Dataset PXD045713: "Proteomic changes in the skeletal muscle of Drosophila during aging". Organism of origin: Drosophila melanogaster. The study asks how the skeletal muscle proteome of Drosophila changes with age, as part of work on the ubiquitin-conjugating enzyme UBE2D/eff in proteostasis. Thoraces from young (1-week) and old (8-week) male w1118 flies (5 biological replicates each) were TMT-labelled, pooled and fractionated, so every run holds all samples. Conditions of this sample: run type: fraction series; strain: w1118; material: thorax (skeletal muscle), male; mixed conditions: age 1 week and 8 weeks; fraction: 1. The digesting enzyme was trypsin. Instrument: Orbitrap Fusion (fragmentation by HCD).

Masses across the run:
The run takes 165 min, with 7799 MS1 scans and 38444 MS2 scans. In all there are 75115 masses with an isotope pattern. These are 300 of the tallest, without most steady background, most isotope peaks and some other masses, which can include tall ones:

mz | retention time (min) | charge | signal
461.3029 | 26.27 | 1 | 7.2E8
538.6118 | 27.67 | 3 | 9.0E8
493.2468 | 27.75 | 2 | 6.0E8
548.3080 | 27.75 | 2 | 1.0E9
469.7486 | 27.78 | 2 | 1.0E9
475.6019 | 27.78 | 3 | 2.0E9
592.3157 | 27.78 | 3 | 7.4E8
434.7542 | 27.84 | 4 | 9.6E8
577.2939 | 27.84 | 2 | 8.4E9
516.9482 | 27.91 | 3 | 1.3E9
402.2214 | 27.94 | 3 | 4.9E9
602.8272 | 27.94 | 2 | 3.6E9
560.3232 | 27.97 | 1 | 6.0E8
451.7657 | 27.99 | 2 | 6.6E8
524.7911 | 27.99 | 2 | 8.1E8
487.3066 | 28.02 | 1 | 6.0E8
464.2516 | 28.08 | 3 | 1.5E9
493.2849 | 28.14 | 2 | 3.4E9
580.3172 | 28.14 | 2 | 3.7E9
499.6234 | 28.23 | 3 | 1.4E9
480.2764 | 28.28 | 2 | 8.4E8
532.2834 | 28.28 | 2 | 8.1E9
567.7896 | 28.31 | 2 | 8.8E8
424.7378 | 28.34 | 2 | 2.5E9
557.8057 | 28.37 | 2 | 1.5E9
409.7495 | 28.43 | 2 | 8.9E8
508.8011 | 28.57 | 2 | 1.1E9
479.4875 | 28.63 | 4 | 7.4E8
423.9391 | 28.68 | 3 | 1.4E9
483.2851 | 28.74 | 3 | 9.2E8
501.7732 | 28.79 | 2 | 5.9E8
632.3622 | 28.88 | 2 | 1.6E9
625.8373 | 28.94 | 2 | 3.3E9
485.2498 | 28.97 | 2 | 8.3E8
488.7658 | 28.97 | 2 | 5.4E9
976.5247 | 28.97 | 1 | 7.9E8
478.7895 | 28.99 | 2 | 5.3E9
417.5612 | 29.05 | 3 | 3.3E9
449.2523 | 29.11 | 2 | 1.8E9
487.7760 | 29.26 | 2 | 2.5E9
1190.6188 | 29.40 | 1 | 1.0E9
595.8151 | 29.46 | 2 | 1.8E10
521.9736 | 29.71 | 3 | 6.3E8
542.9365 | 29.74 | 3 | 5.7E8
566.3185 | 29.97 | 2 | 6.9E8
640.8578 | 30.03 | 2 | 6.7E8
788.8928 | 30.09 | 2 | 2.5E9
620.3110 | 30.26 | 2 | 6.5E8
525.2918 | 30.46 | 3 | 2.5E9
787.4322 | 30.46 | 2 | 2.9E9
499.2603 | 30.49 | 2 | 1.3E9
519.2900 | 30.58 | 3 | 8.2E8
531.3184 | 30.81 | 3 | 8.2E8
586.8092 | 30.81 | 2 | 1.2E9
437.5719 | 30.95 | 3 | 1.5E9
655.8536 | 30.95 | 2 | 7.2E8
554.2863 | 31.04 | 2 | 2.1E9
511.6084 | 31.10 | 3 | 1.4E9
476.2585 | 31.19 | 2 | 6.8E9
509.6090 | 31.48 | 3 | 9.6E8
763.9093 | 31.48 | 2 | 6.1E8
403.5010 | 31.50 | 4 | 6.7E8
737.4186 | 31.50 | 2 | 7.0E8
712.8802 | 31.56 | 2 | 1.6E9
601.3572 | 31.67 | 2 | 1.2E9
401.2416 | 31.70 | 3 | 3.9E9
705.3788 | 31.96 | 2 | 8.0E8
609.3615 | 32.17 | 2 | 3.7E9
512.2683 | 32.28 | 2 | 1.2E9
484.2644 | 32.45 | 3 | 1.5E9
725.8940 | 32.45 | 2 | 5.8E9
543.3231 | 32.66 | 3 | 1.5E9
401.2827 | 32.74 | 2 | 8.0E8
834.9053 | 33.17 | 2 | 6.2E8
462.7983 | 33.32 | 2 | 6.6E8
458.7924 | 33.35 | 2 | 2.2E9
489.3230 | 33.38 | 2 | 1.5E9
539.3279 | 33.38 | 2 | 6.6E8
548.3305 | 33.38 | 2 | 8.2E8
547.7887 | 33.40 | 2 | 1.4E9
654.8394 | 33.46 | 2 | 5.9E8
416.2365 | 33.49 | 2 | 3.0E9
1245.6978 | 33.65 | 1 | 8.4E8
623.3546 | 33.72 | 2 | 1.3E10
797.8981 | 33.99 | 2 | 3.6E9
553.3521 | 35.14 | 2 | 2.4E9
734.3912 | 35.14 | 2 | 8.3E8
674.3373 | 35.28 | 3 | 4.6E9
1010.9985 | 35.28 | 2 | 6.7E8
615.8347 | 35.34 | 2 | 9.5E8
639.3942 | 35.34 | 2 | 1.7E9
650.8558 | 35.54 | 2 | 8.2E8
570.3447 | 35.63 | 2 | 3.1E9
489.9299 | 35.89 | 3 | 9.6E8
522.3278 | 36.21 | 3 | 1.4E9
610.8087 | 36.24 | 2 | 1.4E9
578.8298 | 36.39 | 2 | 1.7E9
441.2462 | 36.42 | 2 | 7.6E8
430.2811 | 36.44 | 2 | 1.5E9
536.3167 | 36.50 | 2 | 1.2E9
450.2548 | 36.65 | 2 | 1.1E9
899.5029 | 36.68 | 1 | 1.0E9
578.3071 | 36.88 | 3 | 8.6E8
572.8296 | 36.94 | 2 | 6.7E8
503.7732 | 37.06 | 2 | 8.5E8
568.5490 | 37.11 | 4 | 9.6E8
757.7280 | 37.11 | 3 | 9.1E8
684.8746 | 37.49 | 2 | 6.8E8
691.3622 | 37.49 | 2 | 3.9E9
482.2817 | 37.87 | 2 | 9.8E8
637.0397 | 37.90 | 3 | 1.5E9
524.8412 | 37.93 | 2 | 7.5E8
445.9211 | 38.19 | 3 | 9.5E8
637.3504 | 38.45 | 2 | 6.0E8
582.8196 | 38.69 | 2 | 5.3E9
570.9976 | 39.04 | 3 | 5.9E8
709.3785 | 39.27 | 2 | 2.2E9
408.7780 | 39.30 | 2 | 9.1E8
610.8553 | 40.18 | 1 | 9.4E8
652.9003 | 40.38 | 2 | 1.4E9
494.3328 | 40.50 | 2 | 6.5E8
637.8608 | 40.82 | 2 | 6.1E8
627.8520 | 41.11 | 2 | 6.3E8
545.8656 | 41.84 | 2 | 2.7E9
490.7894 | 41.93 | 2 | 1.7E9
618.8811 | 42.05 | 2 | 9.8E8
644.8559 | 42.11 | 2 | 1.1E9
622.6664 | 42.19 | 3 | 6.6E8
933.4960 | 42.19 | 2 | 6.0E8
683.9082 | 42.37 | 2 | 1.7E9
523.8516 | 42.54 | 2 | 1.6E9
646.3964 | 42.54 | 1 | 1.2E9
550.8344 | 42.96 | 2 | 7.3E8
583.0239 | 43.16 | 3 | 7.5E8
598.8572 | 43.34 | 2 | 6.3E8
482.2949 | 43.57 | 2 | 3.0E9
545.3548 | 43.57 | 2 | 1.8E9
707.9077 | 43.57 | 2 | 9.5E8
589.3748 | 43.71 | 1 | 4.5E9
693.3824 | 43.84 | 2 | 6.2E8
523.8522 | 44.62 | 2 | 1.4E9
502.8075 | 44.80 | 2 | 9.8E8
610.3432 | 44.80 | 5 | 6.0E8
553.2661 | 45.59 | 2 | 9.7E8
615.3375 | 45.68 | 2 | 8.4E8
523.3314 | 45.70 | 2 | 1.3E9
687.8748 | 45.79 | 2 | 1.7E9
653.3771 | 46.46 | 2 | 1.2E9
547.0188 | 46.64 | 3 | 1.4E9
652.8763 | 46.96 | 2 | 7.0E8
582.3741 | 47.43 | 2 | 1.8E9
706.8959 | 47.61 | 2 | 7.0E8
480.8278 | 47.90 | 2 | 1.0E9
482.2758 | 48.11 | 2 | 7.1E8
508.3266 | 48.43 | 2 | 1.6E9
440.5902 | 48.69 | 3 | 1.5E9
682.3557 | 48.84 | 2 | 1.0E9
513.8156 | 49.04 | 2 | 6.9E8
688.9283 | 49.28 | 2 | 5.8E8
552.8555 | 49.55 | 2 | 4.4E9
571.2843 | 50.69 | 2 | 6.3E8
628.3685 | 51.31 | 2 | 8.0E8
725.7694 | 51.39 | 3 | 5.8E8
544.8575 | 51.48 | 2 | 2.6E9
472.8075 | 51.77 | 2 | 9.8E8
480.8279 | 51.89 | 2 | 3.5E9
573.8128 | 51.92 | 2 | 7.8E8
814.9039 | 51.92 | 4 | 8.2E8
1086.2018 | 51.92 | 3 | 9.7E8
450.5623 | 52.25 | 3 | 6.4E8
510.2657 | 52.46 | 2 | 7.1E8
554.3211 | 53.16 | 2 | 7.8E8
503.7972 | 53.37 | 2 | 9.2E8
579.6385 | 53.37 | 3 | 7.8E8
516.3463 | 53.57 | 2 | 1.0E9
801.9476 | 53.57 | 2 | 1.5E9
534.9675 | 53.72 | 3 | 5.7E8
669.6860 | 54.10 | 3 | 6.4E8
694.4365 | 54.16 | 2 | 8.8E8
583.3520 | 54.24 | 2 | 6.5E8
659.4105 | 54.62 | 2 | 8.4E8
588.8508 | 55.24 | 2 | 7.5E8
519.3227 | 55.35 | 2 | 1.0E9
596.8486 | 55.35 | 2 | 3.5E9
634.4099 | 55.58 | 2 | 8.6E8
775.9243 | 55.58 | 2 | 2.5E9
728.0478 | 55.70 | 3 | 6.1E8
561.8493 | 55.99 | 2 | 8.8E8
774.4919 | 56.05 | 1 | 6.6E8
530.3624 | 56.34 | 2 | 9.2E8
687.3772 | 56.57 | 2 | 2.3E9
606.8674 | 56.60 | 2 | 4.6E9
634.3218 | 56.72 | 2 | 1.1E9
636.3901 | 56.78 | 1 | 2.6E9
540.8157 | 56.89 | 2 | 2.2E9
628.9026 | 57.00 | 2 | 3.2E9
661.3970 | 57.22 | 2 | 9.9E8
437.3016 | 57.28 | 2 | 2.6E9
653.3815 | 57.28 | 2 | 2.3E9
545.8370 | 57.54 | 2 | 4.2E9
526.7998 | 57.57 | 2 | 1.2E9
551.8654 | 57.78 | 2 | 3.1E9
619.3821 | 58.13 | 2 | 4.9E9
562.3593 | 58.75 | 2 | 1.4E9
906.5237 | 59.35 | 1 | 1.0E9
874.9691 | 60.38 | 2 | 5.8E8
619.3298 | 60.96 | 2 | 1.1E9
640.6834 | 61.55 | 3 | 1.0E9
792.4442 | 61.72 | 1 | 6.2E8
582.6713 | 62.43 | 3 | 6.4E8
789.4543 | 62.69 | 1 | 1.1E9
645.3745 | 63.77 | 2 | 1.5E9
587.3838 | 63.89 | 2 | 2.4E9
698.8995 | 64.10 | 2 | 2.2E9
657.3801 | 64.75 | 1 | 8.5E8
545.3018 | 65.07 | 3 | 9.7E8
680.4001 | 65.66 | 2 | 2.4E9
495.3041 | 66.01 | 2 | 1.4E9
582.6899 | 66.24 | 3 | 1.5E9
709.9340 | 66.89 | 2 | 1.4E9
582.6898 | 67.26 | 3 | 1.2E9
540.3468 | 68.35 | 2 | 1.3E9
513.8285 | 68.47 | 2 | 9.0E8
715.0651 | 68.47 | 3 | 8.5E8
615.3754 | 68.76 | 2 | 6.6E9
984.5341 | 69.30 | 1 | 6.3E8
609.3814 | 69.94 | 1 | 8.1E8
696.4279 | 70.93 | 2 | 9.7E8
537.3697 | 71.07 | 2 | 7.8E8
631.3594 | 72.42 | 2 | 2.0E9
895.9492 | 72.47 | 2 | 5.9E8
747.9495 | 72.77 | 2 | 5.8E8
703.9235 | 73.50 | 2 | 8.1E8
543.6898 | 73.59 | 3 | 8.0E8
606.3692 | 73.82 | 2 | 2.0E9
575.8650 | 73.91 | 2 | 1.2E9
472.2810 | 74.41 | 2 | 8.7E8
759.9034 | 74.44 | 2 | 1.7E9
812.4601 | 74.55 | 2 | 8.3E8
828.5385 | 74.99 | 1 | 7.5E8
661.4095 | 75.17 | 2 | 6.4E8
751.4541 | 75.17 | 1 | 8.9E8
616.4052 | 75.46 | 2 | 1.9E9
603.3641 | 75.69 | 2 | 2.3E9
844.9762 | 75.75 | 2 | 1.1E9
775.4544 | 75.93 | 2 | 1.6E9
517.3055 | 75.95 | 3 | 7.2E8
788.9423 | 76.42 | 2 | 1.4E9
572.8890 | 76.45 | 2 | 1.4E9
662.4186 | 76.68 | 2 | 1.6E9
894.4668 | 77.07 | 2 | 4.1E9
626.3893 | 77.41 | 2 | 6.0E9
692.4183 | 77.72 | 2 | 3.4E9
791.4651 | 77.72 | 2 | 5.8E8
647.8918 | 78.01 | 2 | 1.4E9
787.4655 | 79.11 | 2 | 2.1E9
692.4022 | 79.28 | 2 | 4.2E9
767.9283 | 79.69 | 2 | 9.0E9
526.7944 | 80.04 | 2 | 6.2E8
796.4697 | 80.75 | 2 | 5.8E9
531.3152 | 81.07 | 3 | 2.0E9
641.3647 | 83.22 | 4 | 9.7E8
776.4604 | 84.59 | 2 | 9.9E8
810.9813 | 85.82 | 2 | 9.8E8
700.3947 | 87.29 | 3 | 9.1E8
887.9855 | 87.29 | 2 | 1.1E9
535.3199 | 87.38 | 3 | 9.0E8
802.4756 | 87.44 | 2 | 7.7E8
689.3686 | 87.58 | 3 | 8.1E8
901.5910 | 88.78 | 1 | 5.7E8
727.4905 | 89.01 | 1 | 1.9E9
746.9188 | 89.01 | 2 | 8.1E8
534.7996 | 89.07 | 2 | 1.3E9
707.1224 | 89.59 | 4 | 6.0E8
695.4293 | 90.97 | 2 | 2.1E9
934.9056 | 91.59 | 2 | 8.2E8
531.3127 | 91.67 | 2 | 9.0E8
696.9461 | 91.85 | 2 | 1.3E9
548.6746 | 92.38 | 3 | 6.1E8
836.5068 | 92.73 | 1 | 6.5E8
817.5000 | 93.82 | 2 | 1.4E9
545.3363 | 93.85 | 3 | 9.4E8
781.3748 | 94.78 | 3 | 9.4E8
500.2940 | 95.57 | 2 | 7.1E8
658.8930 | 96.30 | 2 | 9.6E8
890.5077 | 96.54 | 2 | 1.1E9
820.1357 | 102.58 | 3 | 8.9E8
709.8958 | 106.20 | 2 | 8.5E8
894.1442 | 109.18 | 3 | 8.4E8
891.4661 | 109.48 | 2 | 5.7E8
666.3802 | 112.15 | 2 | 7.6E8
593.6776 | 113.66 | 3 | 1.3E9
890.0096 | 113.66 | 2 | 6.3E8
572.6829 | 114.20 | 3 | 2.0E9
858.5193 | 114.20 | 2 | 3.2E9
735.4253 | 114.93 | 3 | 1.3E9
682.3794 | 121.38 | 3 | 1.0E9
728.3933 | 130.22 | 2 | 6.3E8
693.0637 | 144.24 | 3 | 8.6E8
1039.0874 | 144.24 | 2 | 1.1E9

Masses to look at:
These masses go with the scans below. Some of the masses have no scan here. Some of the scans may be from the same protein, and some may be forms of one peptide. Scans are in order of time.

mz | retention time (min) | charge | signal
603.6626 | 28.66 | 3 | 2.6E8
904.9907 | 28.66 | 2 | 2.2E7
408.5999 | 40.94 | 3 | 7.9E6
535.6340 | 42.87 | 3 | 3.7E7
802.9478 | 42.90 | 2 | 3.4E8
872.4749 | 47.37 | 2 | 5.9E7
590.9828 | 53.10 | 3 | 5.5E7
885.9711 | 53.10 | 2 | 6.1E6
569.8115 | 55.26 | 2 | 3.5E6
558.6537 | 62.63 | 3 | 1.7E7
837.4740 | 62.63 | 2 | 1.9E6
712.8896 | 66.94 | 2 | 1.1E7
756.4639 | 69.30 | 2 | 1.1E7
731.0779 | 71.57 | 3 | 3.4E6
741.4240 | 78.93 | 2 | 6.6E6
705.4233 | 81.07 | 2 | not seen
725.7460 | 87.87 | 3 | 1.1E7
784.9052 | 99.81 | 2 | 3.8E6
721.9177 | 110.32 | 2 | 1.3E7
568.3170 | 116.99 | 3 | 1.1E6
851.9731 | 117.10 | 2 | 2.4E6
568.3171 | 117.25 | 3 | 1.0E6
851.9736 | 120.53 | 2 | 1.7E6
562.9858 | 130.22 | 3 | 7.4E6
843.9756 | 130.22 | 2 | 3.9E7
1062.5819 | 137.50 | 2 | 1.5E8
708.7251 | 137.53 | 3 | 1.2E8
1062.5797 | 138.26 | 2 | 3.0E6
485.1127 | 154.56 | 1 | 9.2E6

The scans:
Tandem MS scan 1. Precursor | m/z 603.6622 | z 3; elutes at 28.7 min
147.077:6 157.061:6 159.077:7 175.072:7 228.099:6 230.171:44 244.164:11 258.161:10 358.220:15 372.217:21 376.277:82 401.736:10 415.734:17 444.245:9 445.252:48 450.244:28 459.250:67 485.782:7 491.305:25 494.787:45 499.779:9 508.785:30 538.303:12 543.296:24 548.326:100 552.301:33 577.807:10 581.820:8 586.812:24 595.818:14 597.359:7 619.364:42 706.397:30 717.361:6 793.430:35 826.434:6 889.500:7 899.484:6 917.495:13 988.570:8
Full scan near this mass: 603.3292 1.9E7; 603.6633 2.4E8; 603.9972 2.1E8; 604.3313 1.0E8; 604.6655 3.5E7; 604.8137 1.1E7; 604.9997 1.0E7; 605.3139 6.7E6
Fragment ions: y3 at 548.326, y1 at 376.277, b6(2+) at 459.250, cleaved tag at 230.171, y4 at 619.364, y6 at 793.430, b8(2+) at 552.301, b7(2+) at 508.785, y5 at 706.397, b6-H2O(2+) at 450.244, y2 at 491.305, b9-H2O(2+) at 586.812, b8-H2O(2+) at 543.296, b4(2+) at 372.217, b5(2+) at 415.734, b9(2+) at 595.818, b6 at 917.495, b2(2+) at 258.161, b7-H2O(2+) at 499.779, a6 at 889.500, b3-NH3 at 597.359, SS internal at 175.072, SA internal at 159.077, SS-CO internal at 147.077, SS-H2O internal at 157.061, b6-H2O at 899.484, b12(2+) at 717.361
Call: (tmt)-REVESSVSSAGDK(tmt) (confidence 99%)

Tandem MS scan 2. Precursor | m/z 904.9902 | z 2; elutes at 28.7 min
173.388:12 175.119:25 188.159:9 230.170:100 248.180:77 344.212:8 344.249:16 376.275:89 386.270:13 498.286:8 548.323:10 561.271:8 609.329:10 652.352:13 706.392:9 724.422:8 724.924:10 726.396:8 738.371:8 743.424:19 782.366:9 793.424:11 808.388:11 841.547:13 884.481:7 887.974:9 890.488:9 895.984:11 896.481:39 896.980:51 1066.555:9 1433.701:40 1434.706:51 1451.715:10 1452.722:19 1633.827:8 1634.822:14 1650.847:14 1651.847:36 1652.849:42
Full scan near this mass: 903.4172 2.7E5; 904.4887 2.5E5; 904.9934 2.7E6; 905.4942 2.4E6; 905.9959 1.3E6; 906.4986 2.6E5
Same neutral mass as scan 1, in a different charge state and at about the same time. Recurring here: that scan's y1, y3, y5 and y6.
Fragment ions: cleaved tag at 230.170, y1 at 376.275, b12 iso1 at 1434.706, parent-NH3(2+) iso1 at 896.980, b12 at 1433.701, parent-NH3(2+) at 896.481, b4 at 743.424, b1 at 386.270, parent-H2O(2+) at 895.984, y6 at 793.424, y3 at 548.323, y9 at 1066.555, y5 at 706.392, b4-NH3 at 726.396, b2-NH3 at 498.286
Call: (tmt)-REVESSVSSAGDK(tmt) (confidence 99%)

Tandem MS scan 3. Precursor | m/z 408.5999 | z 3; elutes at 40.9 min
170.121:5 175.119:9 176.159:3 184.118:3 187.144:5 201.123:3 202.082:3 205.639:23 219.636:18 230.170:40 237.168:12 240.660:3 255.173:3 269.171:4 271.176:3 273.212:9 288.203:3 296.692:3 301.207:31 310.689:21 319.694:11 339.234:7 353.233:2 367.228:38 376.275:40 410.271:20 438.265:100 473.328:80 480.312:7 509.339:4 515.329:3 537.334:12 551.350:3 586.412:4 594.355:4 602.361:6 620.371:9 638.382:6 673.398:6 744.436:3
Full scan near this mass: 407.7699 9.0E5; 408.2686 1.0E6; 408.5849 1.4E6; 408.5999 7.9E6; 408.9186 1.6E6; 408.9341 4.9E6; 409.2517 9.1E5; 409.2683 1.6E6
Fragment ions: y2 at 473.328, y1 at 376.275, cleaved tag at 230.170, b1 at 367.228, b4-H2O(2+) at 310.689, y2(2+) at 237.168, b3 at 537.334, b4(2+) at 319.694, b4-H2O at 620.371, b2 at 480.312, a1 at 339.234, b4 at 638.382, b3(2+) at 269.171, a3 at 509.339, y3 at 586.412, b2(2+) at 240.660, b1(2+) at 184.118
Call: (tmt)-HLGTIPK(tmt) (confidence 99%)

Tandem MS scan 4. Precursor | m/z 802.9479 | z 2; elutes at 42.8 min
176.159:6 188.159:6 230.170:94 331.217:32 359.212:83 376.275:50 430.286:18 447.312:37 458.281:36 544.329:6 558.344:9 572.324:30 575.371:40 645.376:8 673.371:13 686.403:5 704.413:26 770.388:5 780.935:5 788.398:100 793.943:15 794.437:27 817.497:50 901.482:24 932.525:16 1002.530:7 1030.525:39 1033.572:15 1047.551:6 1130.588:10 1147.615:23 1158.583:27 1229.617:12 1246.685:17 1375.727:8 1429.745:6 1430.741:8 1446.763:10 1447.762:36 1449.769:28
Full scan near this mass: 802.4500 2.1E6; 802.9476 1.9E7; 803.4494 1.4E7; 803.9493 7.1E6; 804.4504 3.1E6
Fragment ions: b5 at 788.398, cleaved tag at 230.170, b1 at 359.212, y1 at 376.275, y5 at 817.497, y3 at 575.371, b7 at 1030.525, y2 at 447.312, b2 at 458.281, a1 at 331.217, b3 at 572.324, parent-NH3(2+) at 794.437, b8 at 1158.583, y4 at 704.413, b6 at 901.482, y8 at 1147.615, a2 at 430.286, y9 at 1246.685, y6 at 932.525, y7 at 1033.572, parent-H2O(2+) at 793.943, b4 at 673.371, b9 at 1229.617, y8-NH3 at 1130.588, y3-NH3 at 558.344, a4 at 645.376, a7 at 1002.530, a3 at 544.329, b5-H2O at 770.388, y4-H2O at 686.403
Call: (tmt)-EVNTDLEQAK(tmt) (confidence 99%)

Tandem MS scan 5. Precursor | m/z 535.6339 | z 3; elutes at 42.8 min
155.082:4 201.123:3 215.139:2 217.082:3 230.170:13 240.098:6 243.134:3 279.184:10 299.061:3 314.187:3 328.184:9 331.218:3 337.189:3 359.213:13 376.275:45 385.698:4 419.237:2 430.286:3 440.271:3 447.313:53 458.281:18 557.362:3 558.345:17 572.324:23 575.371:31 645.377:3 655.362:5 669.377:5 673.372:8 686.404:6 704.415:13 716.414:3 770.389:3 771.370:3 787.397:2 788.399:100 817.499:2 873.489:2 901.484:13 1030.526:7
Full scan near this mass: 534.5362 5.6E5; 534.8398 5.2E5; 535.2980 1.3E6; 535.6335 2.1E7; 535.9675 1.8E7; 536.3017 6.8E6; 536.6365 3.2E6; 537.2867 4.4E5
The same neutral mass as scan 4, at another charge and at about the same time. The peaks in common include that scan's b5, b6, b7, y1, y2, y3, y4 and y5.
Fragment ions: b5 at 788.399, y2 at 447.313, y1 at 376.275, y3 at 575.371, b3 at 572.324, b2 at 458.281, y3-NH3 at 558.345, b1 at 359.213, y4 at 704.415, b6 at 901.484, cleaved tag at 230.170, b4 at 673.372, b7 at 1030.526, y4-H2O at 686.404, b4-H2O at 655.362, b5-H2O at 770.389, LE internal at 243.134, y3-H2O at 557.362, TD internal at 217.082, a2 at 430.286, b5-NH3 at 771.370, a4 at 645.377, a1 at 331.218, b2-H2O at 440.271, a6 at 873.489, y5 at 817.499, LE-CO internal at 215.139
Call: (tmt)-EVNTDLEQAK(tmt) (confidence 99%)

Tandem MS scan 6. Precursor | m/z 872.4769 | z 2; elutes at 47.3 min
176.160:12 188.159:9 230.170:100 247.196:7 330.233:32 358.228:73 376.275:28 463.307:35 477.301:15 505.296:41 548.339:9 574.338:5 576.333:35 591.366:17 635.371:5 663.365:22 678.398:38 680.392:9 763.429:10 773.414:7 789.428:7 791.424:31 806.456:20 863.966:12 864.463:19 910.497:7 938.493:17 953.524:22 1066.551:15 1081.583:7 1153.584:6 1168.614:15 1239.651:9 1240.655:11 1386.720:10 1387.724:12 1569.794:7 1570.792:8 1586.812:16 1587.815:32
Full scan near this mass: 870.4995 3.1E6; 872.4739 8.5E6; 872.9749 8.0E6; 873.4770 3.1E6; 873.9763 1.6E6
Fragment ions: cleaved tag at 230.170, b1 at 358.228, b2 at 505.296, y4 at 678.398, y2 at 463.307, b3 at 576.333, a1 at 330.233, b5 at 791.424, y1 at 376.275, y6 at 953.524, b4 at 663.365, y5 at 806.456, parent-NH3(2+) iso1 at 864.463, b6 at 938.493, y3 at 591.366, y8 at 1168.614, a2 at 477.301, b7 at 1066.551, y10 iso1 at 1387.724, parent-NH3(2+) at 863.966, y9 iso1 at 1240.655, y10 at 1386.720, a5 at 763.429, y9 at 1239.651, a3 at 548.339, b5-H2O at 773.414, y5-NH3 at 789.428, a6 at 910.497, y7 at 1081.583, b8 at 1153.584, a4 at 635.371, y3-NH3 at 574.338
Call: (tmt)-QFASQFQSQSK(tmt) (confidence 99%)

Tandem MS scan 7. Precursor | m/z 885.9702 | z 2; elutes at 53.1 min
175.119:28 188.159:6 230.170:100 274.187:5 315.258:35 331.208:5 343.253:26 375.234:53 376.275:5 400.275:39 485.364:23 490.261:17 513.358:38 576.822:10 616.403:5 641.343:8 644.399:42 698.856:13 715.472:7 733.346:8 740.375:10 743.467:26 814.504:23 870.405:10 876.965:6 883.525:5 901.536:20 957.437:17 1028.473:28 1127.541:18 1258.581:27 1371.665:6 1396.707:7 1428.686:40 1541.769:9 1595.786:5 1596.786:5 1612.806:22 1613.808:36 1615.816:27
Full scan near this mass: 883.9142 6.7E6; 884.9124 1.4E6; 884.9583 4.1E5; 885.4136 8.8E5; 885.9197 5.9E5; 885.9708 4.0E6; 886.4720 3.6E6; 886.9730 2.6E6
Fragment ions: cleaved tag at 230.170, y3 at 375.234, b4 at 644.399, y13 at 1428.686, b2 at 400.275, b3 at 513.358, a1 at 315.258, y1 at 175.119, y9 at 1028.473, y11 at 1258.581, b1 at 343.253, b5 at 743.467, a3 at 485.364, b6 at 814.504, b7 at 901.536, y10 at 1127.541, y8 at 957.437, y4 at 490.261, b11(2+) at 698.856, y7 at 870.405, b9(2+) at 576.822, b12-H2O(2+) at 740.375, y6 at 733.346, b10(2+) at 641.343, b11 at 1396.707, a5 at 715.472, parent-H2O(2+) at 876.965, y12 at 1371.665, y2 at 274.187, a4 at 616.403, b7-H2O at 883.525
Call: (tmt)-IGIMVASHNEDTVR (confidence 99%)

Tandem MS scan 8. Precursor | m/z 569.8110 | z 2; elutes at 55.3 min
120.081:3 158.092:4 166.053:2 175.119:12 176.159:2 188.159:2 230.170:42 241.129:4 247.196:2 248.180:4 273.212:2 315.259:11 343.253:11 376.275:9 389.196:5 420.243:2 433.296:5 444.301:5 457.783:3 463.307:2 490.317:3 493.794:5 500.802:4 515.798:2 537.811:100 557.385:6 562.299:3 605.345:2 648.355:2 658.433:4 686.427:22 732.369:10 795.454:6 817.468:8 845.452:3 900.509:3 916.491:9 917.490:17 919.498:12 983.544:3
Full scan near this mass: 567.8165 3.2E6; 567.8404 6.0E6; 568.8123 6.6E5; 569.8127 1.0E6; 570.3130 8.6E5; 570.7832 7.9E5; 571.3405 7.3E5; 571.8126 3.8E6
Fragment ions: parent-CH4SO(2+) at 537.811, cleaved tag at 230.170, b4 at 686.427, y1 at 175.119, b1 at 343.253, a1 at 315.259, y6-CH4SO at 732.369, b5 at 817.468, b3 at 557.385, b2 at 444.301, y3-CH4SO at 389.196, a4 at 658.433, y1-NH3 at 158.092, b6-CH4SO at 900.509
Call: (tmt)-ITLEMM(ox)R (confidence 95%) or (tmt)-ITLEM(ox)MR (confidence 5%)
The fragments leave the site open.

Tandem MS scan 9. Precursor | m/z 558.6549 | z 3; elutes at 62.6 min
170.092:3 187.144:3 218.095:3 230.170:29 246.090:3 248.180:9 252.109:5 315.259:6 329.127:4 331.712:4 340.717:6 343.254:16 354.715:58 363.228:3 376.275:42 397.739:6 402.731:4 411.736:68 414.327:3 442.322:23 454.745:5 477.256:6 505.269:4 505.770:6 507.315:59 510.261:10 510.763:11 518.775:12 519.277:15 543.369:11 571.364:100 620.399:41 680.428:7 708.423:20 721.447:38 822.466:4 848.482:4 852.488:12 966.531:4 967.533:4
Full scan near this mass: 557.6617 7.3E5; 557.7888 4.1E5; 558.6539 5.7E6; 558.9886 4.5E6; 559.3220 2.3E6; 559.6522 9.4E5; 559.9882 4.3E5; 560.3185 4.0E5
Fragment ions: b3 at 571.364, b5(2+) at 411.736, y2 at 507.315, b4(2+) at 354.715, y1 at 376.275, y3 at 620.399, y4 at 721.447, cleaved tag at 230.170, b2 at 442.322, b4 at 708.423, b1 at 343.254, b7-H2O(2+) iso1 at 519.277, b7-H2O(2+) at 518.775, y5 at 852.488, a3 at 543.369, a4 at 680.428, a1 at 315.259, b6(2+) at 477.256, HN internal at 252.109, b5 at 822.466, y6 iso1 at 967.533, b5-H2O(2+) at 402.731, y6 at 966.531, NM internal at 246.090, a2 at 414.327, NM-CO internal at 218.095
Call: (tmt)-LVEHNMTLMK(tmt) (confidence 99%)

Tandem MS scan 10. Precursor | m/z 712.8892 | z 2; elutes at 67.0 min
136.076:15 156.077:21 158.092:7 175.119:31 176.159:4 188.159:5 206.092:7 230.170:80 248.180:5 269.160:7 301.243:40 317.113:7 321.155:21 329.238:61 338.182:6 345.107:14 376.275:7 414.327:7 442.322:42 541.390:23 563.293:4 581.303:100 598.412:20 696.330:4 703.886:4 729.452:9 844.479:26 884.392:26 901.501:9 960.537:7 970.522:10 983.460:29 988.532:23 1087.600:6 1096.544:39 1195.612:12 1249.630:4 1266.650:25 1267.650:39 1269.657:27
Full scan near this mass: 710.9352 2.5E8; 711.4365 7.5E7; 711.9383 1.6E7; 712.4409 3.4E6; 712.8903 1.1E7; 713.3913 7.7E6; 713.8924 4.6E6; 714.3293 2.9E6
Fragment ions: y5 at 581.303, cleaved tag at 230.170, b1 at 329.238, b2 at 442.322, a1 at 301.243, y10 at 1096.544, y1 at 175.119, y9 at 983.460, b6 at 844.479, y8 at 884.392, b3 at 541.390, b8 at 988.532, y2-NH3 at 321.155, b4 at 598.412, imm Y at 136.076, b8-H2O at 970.522, b5 at 729.452, b7 at 901.501, a2 at 414.327, a8 at 960.537, y1-NH3 at 158.092, y2 at 338.182, b9 at 1087.600, y6 at 696.330, parent-H2O(2+) at 703.886, y5-H2O at 563.293
Call: (tmt)-VIVGMDGSVYR (confidence 99%)

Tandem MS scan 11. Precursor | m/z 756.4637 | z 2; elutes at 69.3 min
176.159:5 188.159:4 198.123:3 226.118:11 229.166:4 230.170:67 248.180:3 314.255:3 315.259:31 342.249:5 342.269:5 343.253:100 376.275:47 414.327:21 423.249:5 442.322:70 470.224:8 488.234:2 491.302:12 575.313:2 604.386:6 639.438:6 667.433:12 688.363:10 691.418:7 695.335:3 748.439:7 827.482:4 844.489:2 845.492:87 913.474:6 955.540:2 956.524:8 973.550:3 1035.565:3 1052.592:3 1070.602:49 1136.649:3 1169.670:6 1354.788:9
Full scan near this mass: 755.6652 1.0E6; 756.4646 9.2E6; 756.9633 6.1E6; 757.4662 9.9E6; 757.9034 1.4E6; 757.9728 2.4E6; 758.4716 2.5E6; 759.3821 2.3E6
Fragment ions: b1 at 343.253, y6 at 845.492, b2 at 442.322, cleaved tag at 230.170, y8 at 1070.602, y1 at 376.275, a1 at 315.259, a2 at 414.327, y2 at 491.302, b4 at 667.433, PQ internal at 226.118, PGSLD internal at 470.224, y7-NH3 at 956.524, y5 at 748.439, y4 at 691.418, a4 at 639.438, y9 at 1169.670, y3 at 604.386, y6(2+) at 423.249, y6-H2O at 827.482, y7 at 973.550, PQ-CO internal at 198.123, b9 at 1136.649, y8-H2O at 1052.592, y7-H2O at 955.540
Call: (tmt)-LVPQPGSLDK(tmt) (confidence 99%)

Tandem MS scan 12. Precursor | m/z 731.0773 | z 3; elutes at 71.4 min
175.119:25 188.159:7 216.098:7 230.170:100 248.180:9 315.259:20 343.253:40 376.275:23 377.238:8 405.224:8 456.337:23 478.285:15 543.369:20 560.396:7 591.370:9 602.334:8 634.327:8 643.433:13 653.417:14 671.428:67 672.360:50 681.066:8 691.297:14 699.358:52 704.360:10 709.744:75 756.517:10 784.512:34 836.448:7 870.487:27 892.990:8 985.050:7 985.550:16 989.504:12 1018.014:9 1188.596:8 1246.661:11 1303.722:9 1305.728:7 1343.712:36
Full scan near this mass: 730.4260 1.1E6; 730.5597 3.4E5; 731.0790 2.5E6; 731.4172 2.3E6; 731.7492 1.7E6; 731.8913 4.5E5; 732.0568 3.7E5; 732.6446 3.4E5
Fragment ions: cleaved tag at 230.170, parent-CH4SO(3+) at 709.744, b4 at 671.428, y9-CH4SO(2+) at 672.360, b1 at 343.253, y9-CH4SO at 1343.712, b5 at 784.512, y1 at 175.119, b2 at 456.337, a1 at 315.259, b3 at 543.369, b4-H2O at 653.417, a4 at 643.433, y8-CH4SO at 1246.661, y9(2+) at 704.360, a5 at 756.517, y3-CH4SO at 405.224
Call: (tmt)-LISQIPPK(tmt)EEEM(ox)FR (confidence 90%)

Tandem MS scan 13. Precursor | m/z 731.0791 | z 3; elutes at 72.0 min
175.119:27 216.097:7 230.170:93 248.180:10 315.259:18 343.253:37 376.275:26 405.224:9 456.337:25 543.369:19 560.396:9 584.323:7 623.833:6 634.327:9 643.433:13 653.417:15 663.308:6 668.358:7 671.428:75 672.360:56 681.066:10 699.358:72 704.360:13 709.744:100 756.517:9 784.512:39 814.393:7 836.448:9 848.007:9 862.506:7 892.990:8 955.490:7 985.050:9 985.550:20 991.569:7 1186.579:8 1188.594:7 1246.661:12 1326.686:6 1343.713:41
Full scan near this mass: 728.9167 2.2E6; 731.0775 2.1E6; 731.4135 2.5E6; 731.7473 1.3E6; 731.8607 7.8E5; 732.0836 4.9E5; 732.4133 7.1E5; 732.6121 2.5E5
Same precursor as scan 12. Recurring here: that scan's b1, b2, b3, b4, b5, y1 and y9(2+).
Fragment ions: parent-CH4SO(3+) at 709.744, cleaved tag at 230.170, b4 at 671.428, y9-CH4SO(2+) at 672.360, y9-CH4SO at 1343.713, b5 at 784.512, b1 at 343.253, y1 at 175.119, b2 at 456.337, b3 at 543.369, a1 at 315.259, b4-H2O at 653.417, a4 at 643.433, y9(2+) at 704.360, y8-CH4SO at 1246.661, a5 at 756.517, y3-CH4SO at 405.224, y5-CH4SO at 663.308
Call: (tmt)-LISQIPPK(tmt)EEEM(ox)FR (confidence 90%)

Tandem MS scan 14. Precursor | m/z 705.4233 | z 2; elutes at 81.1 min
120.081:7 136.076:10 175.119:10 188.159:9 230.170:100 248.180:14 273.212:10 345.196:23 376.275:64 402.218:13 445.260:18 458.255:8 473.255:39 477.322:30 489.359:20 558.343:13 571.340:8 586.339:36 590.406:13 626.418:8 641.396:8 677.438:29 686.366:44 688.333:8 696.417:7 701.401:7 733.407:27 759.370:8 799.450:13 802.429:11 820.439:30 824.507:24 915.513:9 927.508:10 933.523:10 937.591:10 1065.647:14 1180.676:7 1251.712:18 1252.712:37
Fragment ions: cleaved tag at 230.170, y1 at 376.275, b3 at 473.255, b4 at 586.339, b6 at 820.439, y2 at 477.322, y4 at 677.438, b5 at 733.407, y5 at 824.507, b1 at 345.196, a3 at 445.260, y8 at 1065.647, a4 at 558.343, y3 at 590.406, b2 at 402.218, b6-H2O at 802.429, y6 at 937.591, b7 at 933.523, b7-H2O at 915.513, imm F at 120.081, parent-H2O(2+) at 696.417
Call: (tmt)-DGALFSITK(tmt) (confidence 99%)

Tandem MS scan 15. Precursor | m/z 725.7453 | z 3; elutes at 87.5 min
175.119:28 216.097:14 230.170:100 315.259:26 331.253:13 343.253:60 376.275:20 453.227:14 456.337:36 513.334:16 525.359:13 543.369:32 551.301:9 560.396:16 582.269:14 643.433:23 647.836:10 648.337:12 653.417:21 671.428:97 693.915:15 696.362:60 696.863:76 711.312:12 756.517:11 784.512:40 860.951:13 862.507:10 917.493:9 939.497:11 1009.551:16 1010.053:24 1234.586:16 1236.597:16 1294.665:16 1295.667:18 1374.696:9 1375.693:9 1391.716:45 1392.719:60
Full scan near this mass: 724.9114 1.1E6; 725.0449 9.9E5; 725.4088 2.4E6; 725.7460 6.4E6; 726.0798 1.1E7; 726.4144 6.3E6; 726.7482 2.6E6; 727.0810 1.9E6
Compared with scan 12, this peptide measures about 16.00 Da lighter. Shared peaks include scan 12's b1, b2, b3, b4, b5 and y1. Shifted by that mass, divided by the ion's charge: scan 12's y9(2+) to 696.362.
Fragment ions: cleaved tag at 230.170, b4 at 671.428, y9(2+) iso1 at 696.863, b1 at 343.253, y9 iso1 at 1392.719, y9(2+) at 696.362, y9 at 1391.716, b5 at 784.512, b2 at 456.337, b3 at 543.369, y1 at 175.119, a1 at 315.259, a4 at 643.433, b4-H2O at 653.417, y8 iso1 at 1295.667, y8 at 1294.665, SQ internal at 216.097, y3 at 453.227, y4 at 582.269, b3-H2O at 525.359, y8(2+) iso1 at 648.337, y5 at 711.312, a5 at 756.517, PPK(tmt)EEE internal at 939.497, y8(2+) at 647.836, y9-NH3 iso1 at 1375.693, y9-NH3 at 1374.696
Call: (tmt)-LISQIPPK(tmt)EEEMFR (confidence 99%)

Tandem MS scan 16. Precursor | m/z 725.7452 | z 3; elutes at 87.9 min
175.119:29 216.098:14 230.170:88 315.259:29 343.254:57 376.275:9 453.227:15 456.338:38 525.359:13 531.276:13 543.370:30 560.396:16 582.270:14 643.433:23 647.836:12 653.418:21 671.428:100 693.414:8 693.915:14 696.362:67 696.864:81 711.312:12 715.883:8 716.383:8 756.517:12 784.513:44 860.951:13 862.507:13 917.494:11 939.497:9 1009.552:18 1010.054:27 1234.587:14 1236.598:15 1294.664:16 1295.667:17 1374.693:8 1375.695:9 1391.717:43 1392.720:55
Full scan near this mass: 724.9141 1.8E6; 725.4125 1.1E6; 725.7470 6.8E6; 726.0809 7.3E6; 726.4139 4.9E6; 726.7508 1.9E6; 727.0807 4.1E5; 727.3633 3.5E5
The same precursor as scan 15 and at about the same time. The peaks in common include that scan's y1, y3, y4, y5, y8, y8(2+), y9 and y9(2+).
Fragment ions: b4 at 671.428, cleaved tag at 230.170, y9(2+) iso1 at 696.864, y9(2+) at 696.362, b1 at 343.254, y9 iso1 at 1392.720, b5 at 784.513, y9 at 1391.717, b2 at 456.338, b3 at 543.370, a1 at 315.259, y1 at 175.119, a4 at 643.433, b4-H2O at 653.418, y8 iso1 at 1295.667, y8 at 1294.664, y3 at 453.227, y4 at 582.270, SQ internal at 216.098, b3-H2O at 525.359, a5 at 756.517, y5 at 711.312, y8(2+) at 647.836, y9-NH3 iso1 at 1375.695, PPK(tmt)EEE internal at 939.497, y9-NH3 at 1374.693
Call: (tmt)-LISQIPPK(tmt)EEEMFR (confidence 99%)

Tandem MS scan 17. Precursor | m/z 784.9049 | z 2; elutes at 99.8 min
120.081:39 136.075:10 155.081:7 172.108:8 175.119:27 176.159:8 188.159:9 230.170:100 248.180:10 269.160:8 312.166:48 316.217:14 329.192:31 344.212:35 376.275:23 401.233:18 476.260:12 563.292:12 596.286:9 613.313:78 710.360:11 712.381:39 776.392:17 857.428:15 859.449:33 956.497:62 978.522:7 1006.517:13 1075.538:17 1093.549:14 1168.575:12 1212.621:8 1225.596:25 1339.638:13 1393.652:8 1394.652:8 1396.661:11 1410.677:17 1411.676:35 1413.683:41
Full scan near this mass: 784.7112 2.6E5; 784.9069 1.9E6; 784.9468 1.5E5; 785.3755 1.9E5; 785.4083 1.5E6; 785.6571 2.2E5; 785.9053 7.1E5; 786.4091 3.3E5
Fragment ions: cleaved tag at 230.170, b4 at 613.313, y8 at 956.497, y3-NH3 at 312.166, b5 at 712.381, imm F at 120.081, b1 at 344.212, b6 at 859.449, y3 at 329.192, y1 at 175.119, y11 at 1225.596, b2 at 401.233, parent-NH3(2+) at 776.392, b8-H2O at 1075.538, y7 at 857.428, b8 at 1093.549, a1 at 316.217, b7 at 1006.517, y10 at 1168.575, y4 at 476.260, y5 at 563.292, y6 at 710.360, b4-NH3 at 596.286, GP internal at 155.081, a7 at 978.522
Call: (tmt)-NGPDVFFSFPGR (confidence 99%)

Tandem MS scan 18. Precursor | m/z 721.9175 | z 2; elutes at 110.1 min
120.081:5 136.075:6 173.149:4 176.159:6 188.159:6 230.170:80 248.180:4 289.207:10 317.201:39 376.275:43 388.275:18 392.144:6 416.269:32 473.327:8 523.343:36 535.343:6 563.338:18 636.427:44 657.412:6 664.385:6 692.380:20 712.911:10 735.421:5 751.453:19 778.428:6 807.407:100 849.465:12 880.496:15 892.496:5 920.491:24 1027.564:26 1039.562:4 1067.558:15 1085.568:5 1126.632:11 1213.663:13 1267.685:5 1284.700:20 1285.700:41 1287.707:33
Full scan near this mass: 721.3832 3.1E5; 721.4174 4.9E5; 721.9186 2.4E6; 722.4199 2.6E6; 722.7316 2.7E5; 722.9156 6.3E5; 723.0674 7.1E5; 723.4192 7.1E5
Fragment ions: b5 at 807.407, cleaved tag at 230.170, y3 at 636.427, y1 at 376.275, b1 at 317.201, y2 at 523.343, b2 at 416.269, y6 at 1027.564, b6 at 920.491, b4 at 692.380, y4 at 751.453, a2 at 388.275, b3 at 563.338, y5 at 880.496, b7 at 1067.558, y7 at 1126.632, a1 at 289.207, parent-H2O(2+) at 712.911, a3 at 535.343, a4 at 664.385, FED internal at 392.144, a6 at 892.496, imm F at 120.081, a7 at 1039.562
Call: (tmt)-SVFEDIFK(tmt) (confidence 99%)

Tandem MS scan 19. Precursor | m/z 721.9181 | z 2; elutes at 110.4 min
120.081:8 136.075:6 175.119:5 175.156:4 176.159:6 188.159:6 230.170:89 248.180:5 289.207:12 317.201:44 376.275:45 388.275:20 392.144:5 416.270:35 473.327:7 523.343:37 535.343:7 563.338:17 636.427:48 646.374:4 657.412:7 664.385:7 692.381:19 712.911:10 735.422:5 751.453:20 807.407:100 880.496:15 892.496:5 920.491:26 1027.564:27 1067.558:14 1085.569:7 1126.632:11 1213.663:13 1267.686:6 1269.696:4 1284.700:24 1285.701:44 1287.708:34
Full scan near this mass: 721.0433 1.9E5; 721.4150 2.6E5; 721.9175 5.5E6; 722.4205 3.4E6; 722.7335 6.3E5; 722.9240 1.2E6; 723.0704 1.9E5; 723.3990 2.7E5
Same precursor as scan 18 and at about the same time. Recurring here: scan 18's b7, y1, y2, y3, y4, y5, y6 and y7.
Fragment ions: b5 at 807.407, cleaved tag at 230.170, y3 at 636.427, y1 at 376.275, b1 at 317.201, y2 at 523.343, b2 at 416.270, y6 at 1027.564, b6 at 920.491, y4 at 751.453, a2 at 388.275, b4 at 692.381, b3 at 563.338, y5 at 880.496, b7 at 1067.558, a1 at 289.207, y7 at 1126.632, parent-H2O(2+) at 712.911, imm F at 120.081, a3 at 535.343, a4 at 664.385, a6 at 892.496, FED internal at 392.144
Call: (tmt)-SVFEDIFK(tmt) (confidence 99%)

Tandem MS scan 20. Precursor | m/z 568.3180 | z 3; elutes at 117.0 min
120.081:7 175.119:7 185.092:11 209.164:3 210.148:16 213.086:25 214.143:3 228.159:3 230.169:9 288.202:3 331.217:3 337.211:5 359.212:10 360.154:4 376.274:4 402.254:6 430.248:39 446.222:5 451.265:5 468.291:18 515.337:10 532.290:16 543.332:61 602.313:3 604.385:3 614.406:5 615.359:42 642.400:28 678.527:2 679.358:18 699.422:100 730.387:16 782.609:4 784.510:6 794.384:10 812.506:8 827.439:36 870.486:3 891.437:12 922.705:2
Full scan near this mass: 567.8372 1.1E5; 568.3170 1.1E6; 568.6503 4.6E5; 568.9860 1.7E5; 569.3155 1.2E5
Fragment ions: b5 at 699.422, b3 at 543.332, y5-CH4SO at 615.359, b2 at 430.248, y7-CH4SO at 827.439, b4 at 642.400, PD internal at 213.086, y5 at 679.358, y4-CH4SO at 468.291, y6-CH4SO at 730.387, y4 at 532.290, y7 at 891.437, PD-CO internal at 185.092, a3 at 515.337, b1 at 359.212, y6 at 794.384, cleaved tag at 230.169, b6 at 812.506, imm F at 120.081, y1 at 175.119, a6 at 784.510, a2 at 402.254, y7(2+) at 446.222, a4 at 614.406, PDF internal at 360.154, y2 at 288.202, a1 at 331.217
Call: (tmt)-EALVGIPDFPM(ox)LR (confidence 99%)

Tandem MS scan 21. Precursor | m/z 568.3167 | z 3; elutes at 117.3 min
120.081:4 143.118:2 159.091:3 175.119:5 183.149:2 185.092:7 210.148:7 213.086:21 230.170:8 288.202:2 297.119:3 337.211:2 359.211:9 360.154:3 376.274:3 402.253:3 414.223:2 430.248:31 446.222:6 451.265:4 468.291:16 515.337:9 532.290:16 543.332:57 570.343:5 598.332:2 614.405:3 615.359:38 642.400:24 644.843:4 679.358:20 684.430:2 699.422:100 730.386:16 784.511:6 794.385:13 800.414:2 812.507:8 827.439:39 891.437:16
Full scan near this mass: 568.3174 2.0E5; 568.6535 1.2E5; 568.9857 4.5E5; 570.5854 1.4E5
Same precursor as scan 20 and at about the same time. The peaks in common include that scan's b6, y1, y2, y4, y5, y6, y7 and y7(2+).
Fragment ions: b5 at 699.422, b3 at 543.332, y7-CH4SO at 827.439, y5-CH4SO at 615.359, b2 at 430.248, b4 at 642.400, PD internal at 213.086, y5 at 679.358, y4-CH4SO at 468.291, y4 at 532.290, y7 at 891.437, y6-CH4SO at 730.386, y6 at 794.385, b1 at 359.211, a3 at 515.337, b6 at 812.507, cleaved tag at 230.170, PD-CO internal at 185.092, y7(2+) at 446.222, a6 at 784.511, y1 at 175.119, imm F at 120.081, a2 at 402.253, PDF internal at 360.154, a4 at 614.405, y7-CH4SO(2+) at 414.223, y2 at 288.202
Call: (tmt)-EALVGIPDFPM(ox)LR (confidence 99%)

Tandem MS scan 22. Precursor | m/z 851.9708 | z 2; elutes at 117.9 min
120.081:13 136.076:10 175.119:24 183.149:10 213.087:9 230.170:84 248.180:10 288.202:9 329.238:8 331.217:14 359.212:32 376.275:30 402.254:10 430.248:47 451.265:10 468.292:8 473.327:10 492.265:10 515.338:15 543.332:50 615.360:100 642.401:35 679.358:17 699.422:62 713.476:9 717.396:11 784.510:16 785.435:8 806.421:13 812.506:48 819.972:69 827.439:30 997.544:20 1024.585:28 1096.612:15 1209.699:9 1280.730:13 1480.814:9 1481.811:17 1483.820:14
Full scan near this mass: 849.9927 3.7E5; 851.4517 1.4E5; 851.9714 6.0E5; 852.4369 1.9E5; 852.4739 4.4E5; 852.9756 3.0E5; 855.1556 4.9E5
Same neutral mass as scan 21, at another charge. Shared peaks include that scan's b2, b3, b4, b5, b6, y1, y2 and y5.
Fragment ions: y5-CH4SO at 615.360, cleaved tag at 230.170, parent-CH4SO(2+) at 819.972, b5 at 699.422, b3 at 543.332, b6 at 812.506, b2 at 430.248, b4 at 642.401, b1 at 359.212, y7-CH4SO at 827.439, b8 at 1024.585, y1 at 175.119, y9-CH4SO at 997.544, y5 at 679.358, a6 at 784.510, a3 at 515.338, y10-CH4SO at 1096.612, a1 at 331.217, y12-CH4SO at 1280.730, imm F at 120.081, a2 at 402.254, PD internal at 213.087, y2 at 288.202, y11-CH4SO at 1209.699, y4-CH4SO at 468.292
Call: (tmt)-EALVGIPDFPM(ox)LR (confidence 99%)

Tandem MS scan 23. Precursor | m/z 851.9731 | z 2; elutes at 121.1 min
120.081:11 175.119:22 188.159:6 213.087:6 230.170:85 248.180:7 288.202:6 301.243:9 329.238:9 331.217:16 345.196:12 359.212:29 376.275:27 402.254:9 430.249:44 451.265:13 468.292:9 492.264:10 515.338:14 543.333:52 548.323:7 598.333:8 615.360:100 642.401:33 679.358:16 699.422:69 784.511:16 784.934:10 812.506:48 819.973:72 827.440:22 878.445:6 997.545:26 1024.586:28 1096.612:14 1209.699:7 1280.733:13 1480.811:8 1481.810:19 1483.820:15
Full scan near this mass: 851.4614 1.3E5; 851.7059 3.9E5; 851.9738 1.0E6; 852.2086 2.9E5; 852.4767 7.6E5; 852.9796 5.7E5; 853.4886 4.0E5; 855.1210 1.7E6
The same neutral mass as scan 20, in a different charge state, but 4 min later. Shared peaks include scan 20's b2, b3, b4, b5, b6, y1, y2 and y5.
Fragment ions: y5-CH4SO at 615.360, cleaved tag at 230.170, parent-CH4SO(2+) at 819.973, b5 at 699.422, b3 at 543.333, b6 at 812.506, b2 at 430.249, b4 at 642.401, b1 at 359.212, b8 at 1024.586, y9-CH4SO at 997.545, y7-CH4SO at 827.440, y1 at 175.119, a6 at 784.511, y5 at 679.358, a1 at 331.217, a3 at 515.338, y10-CH4SO at 1096.612, y12-CH4SO at 1280.733, imm F at 120.081, a2 at 402.254, y4-CH4SO at 468.292, y11-CH4SO at 1209.699, y2 at 288.202, PD internal at 213.087
Call: (tmt)-EALVGIPDFPM(ox)LR (confidence 99%)

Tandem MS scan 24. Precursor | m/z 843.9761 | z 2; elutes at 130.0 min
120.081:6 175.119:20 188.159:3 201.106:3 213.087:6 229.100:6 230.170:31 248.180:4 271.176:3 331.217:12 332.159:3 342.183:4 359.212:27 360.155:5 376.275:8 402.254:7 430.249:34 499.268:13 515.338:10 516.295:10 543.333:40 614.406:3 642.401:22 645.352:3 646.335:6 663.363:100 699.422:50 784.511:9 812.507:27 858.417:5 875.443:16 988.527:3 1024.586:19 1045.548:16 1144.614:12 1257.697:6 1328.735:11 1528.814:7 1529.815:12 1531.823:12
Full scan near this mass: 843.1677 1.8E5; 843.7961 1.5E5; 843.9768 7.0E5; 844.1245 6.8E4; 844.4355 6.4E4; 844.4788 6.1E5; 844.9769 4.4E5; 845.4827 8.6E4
Against scan 22, the neutral mass is about 15.99 Da lighter. Shared peaks include that scan's b1, b2, b3, b4, b5, b6, b8 and y1. Moved by the same mass: that scan's y5 to 663.363.
Fragment ions: y5 at 663.363, b5 at 699.422, b3 at 543.333, b2 at 430.249, cleaved tag at 230.170, b6 at 812.507, b1 at 359.212, b4 at 642.401, y1 at 175.119, b8 at 1024.586, y7 at 875.443, y9 at 1045.548, y4-NH3 at 499.268, a1 at 331.217, y10 at 1144.614, y12 at 1328.735, y4 at 516.295, a3 at 515.338, a6 at 784.511, a2 at 402.254, y5-NH3 at 646.335, y11 at 1257.697, PM internal at 229.100, PD internal at 213.087, imm F at 120.081, PDF internal at 360.155, y7-NH3 at 858.417, PML internal at 342.183, a4 at 614.406, y2-NH3 at 271.176, PM-CO internal at 201.106, y8 at 988.527
Call: (tmt)-EALVGIPDFPMLR (confidence 99%)

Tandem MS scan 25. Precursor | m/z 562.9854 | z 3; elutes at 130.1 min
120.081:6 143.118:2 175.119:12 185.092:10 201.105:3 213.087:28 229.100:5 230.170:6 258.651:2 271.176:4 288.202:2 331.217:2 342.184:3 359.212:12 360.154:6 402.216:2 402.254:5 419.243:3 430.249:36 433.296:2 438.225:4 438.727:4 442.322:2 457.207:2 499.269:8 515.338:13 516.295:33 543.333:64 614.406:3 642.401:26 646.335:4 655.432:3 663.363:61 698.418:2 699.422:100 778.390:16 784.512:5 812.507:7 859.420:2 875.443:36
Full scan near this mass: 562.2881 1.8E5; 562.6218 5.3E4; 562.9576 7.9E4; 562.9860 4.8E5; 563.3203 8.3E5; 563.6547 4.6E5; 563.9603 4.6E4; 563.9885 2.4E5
Same neutral mass as scan 24, in a different charge state and at about the same time. Recurring here: scan 24's b3, b4, b5, b6, y1, y4, y5 and y7.
Fragment ions: b5 at 699.422, b3 at 543.333, y5 at 663.363, b2 at 430.249, y7 at 875.443, y4 at 516.295, PD internal at 213.087, b4 at 642.401, y6 at 778.390, a3 at 515.338, y1 at 175.119, b1 at 359.212, PD-CO internal at 185.092, y4-NH3 at 499.269, b6 at 812.507, cleaved tag at 230.170, PDF internal at 360.154, imm F at 120.081, PM internal at 229.100, a6 at 784.512, a2 at 402.254, y7(2+) iso1 at 438.727, y2-NH3 at 271.176, y7(2+) at 438.225, y5-NH3 at 646.335, a4 at 614.406, y3 at 419.243, PM-CO internal at 201.105, PML internal at 342.184, a1 at 331.217, y2 at 288.202, y4(2+) at 258.651, PDFP internal at 457.207, y3-NH3 at 402.216
Call: (tmt)-EALVGIPDFPMLR (confidence 99%)

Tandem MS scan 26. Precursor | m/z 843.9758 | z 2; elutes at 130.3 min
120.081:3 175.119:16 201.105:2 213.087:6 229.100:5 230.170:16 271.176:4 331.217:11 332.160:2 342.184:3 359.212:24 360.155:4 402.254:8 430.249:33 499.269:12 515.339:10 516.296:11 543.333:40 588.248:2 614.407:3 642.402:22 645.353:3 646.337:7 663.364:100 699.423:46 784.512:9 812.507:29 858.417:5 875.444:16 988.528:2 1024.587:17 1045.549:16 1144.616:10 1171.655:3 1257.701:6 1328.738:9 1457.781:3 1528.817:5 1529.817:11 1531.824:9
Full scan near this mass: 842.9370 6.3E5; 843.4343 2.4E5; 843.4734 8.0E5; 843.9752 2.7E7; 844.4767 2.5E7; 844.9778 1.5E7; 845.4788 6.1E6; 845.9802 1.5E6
Same precursor as scan 24 and at about the same time. Shared peaks include scan 24's y4, y5, y7, y8, y9, y10, y11 and y12.
Fragment ions: y5 at 663.364, b5 at 699.423, b3 at 543.333, b2 at 430.249, b6 at 812.507, b1 at 359.212, b4 at 642.402, b8 at 1024.587, y7 at 875.444, y9 at 1045.549, y1 at 175.119, cleaved tag at 230.170, y4-NH3 at 499.269, y4 at 516.296, a1 at 331.217, y10 at 1144.616, a3 at 515.339, a6 at 784.512, y12 at 1328.738, a2 at 402.254, y5-NH3 at 646.337, PD internal at 213.087, y11 at 1257.701, y7-NH3 at 858.417, PM internal at 229.100, y2-NH3 at 271.176, PDF internal at 360.155, a4 at 614.407, b9 at 1171.655, PML internal at 342.184, imm F at 120.081, y8 at 988.528, PM-CO internal at 201.105, PDFPM internal at 588.248
Call: (tmt)-EALVGIPDFPMLR (confidence 99%)

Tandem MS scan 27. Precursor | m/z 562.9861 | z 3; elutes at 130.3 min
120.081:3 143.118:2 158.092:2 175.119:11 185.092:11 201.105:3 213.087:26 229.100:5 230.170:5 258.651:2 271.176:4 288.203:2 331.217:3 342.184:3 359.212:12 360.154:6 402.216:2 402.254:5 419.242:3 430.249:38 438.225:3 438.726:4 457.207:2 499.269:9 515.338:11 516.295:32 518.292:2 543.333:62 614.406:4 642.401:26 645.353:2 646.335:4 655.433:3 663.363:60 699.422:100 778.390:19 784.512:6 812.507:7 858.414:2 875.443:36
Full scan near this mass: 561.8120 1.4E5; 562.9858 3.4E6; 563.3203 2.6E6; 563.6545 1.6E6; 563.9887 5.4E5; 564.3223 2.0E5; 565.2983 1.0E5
The same neutral mass as scan 26, in a different charge state and at about the same time. The peaks in common include scan 26's b3, b4, b5, b6, y1, y4, y5 and y7.
Fragment ions: b5 at 699.422, b3 at 543.333, y5 at 663.363, b2 at 430.249, y7 at 875.443, y4 at 516.295, PD internal at 213.087, b4 at 642.401, y6 at 778.390, b1 at 359.212, a3 at 515.338, PD-CO internal at 185.092, y1 at 175.119, y4-NH3 at 499.269, b6 at 812.507, PDF internal at 360.154, a6 at 784.512, a2 at 402.254, PM internal at 229.100, cleaved tag at 230.170, a4 at 614.406, y5-NH3 at 646.335, y2-NH3 at 271.176, imm F at 120.081, y3 at 419.242, a1 at 331.217, y7(2+) at 438.225, PML internal at 342.184, PM-CO internal at 201.105, y2 at 288.203, y7-NH3 at 858.414, y4(2+) at 258.651, PDFP internal at 457.207, y1-NH3 at 158.092, y3-NH3 at 402.216
Call: (tmt)-EALVGIPDFPMLR (confidence 99%)

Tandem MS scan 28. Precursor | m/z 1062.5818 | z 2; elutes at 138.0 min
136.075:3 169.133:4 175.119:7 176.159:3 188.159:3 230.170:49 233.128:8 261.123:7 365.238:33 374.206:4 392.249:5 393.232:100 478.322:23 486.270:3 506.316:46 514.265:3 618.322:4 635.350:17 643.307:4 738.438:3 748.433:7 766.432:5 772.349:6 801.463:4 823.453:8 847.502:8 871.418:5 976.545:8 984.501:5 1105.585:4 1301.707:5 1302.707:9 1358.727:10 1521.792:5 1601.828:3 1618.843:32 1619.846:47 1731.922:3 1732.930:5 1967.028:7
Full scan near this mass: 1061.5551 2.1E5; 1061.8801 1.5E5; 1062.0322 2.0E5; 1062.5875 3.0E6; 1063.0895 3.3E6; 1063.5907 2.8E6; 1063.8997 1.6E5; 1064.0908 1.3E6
Fragment ions: b1 at 393.232, cleaved tag at 230.170, y14 iso1 at 1619.846, b2 at 506.316, a1 at 365.238, y14 at 1618.843, a2 at 478.322, y5 at 635.350, y12 at 1358.727, y8 at 976.545, y7 at 847.502, b5 at 823.453, PY-CO internal at 233.128, y1 at 175.119, PY internal at 261.123, y6 at 748.433, b4 at 766.432, y15 iso1 at 1732.930, y11 at 1301.707, y13 at 1521.792, PYGPVE internal at 643.307, IPY internal at 374.206, y9 at 1105.585, y5-NH3 at 618.322, y14-NH3 at 1601.828, a4 at 738.438, PYGPV internal at 514.265, y15 at 1731.922, imm Y at 136.075
Call: (tmt)-YIPYGPVEEVLPYLSR (confidence 99%)

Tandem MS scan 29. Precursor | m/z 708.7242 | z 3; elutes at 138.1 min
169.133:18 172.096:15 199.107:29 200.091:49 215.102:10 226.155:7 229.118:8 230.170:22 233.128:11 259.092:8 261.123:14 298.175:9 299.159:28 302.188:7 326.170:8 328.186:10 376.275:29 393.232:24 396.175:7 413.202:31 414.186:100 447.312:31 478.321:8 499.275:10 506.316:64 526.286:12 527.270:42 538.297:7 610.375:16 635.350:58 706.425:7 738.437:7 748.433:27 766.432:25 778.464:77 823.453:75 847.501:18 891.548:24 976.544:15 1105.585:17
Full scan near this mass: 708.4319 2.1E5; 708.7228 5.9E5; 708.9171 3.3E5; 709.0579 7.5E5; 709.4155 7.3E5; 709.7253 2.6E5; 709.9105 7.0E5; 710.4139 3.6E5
Same neutral mass as scan 28, in a different charge state and at about the same time. Shared peaks include that scan's b2, b4, b5, y5, y6, y7, y8 and y9.
Fragment ions: b5 at 823.453, b2 at 506.316, y5 at 635.350, y6 at 748.433, b4 at 766.432, b1 at 393.232, cleaved tag at 230.170, y7 at 847.501, y9 at 1105.585, y8 at 976.544, a2 at 478.321, PVE internal at 326.170, a4 at 738.437, y4 at 538.297
Call: (tmt)-YIPYGPVEEVLPYLSR (confidence 99%)

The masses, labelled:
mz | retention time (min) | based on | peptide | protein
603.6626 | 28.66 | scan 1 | (tmt)-REVESSVSSAGDK(tmt) | slgA
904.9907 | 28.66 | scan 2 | (tmt)-REVESSVSSAGDK(tmt) | slgA
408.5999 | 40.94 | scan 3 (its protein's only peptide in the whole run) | (tmt)-HLGTIPK(tmt) | Uncharacterized protein, isoform I (A0ACA5YM07) (rests on one peptide)
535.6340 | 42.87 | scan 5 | (tmt)-EVNTDLEQAK(tmt) | slgA
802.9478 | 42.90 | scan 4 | (tmt)-EVNTDLEQAK(tmt) | slgA
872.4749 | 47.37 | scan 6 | (tmt)-QFASQFQSQSK(tmt) | Acp36DE
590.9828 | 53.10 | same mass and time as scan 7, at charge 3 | (tmt)-IGIMVASHNEDTVR | slgA
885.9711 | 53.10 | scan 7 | (tmt)-IGIMVASHNEDTVR | slgA
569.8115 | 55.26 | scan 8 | (tmt)-ITLEMM(ox)R (site uncertain) | slgA
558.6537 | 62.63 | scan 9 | (tmt)-LVEHNMTLMK(tmt) | slgA
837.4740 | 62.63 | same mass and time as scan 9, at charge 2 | (tmt)-LVEHNMTLMK(tmt) | slgA
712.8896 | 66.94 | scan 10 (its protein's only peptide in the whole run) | (tmt)-VIVGMDGSVYR | Hex-C (rests on one peptide)
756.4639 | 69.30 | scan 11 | (tmt)-LVPQPGSLDK(tmt) | Acp36DE
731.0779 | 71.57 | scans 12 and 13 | (tmt)-LISQIPPK(tmt)EEEM(ox)FR | slgA
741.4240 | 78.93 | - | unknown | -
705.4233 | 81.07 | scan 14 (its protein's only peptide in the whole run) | (tmt)-DGALFSITK(tmt) | Snp (rests on one peptide)
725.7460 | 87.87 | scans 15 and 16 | (tmt)-LISQIPPK(tmt)EEEMFR | slgA
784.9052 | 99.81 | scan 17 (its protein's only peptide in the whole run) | (tmt)-NGPDVFFSFPGR | rg (rests on one peptide)
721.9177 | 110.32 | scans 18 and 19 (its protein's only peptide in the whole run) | (tmt)-SVFEDIFK(tmt) | GH08336p (Q8MSJ6) (rests on one peptide)
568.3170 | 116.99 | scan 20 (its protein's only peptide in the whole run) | (tmt)-EALVGIPDFPM(ox)LR | RH17287p (Q9VYU9) (rests on one peptide)
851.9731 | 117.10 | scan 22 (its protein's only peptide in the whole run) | (tmt)-EALVGIPDFPM(ox)LR | RH17287p (Q9VYU9) (rests on one peptide)
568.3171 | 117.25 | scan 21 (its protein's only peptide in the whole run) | (tmt)-EALVGIPDFPM(ox)LR | RH17287p (Q9VYU9) (rests on one peptide)
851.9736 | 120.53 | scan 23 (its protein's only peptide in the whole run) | (tmt)-EALVGIPDFPM(ox)LR | RH17287p (Q9VYU9) (rests on one peptide)
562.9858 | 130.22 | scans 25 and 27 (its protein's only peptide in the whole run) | (tmt)-EALVGIPDFPMLR | RH17287p (Q9VYU9) (rests on one peptide)
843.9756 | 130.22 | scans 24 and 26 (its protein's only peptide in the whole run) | (tmt)-EALVGIPDFPMLR | RH17287p (Q9VYU9) (rests on one peptide)
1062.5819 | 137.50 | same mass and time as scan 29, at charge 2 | (tmt)-YIPYGPVEEVLPYLSR | slgA
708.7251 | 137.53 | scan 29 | (tmt)-YIPYGPVEEVLPYLSR | slgA
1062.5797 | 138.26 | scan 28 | (tmt)-YIPYGPVEEVLPYLSR | slgA
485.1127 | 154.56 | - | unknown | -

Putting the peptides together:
- Scans 1, 2, 4, 5, 7, 8, 9, 12, 13, 15, 16, 28 and 29: 7 peptides of Proline dehydrogenase 1, mitochondrial (slgA, Q04499). These scans cover residues 148-157, 221-233, 412-425, 461-467, 490-499, 566-579 and 623-638 of its 681 residues.
- Scans 6 and 11: 2 peptides of Accessory gland protein Acp36DE (Acp36DE, Q9V3R1). These scans cover residues 384-394 and 656-665 of its 912 residues.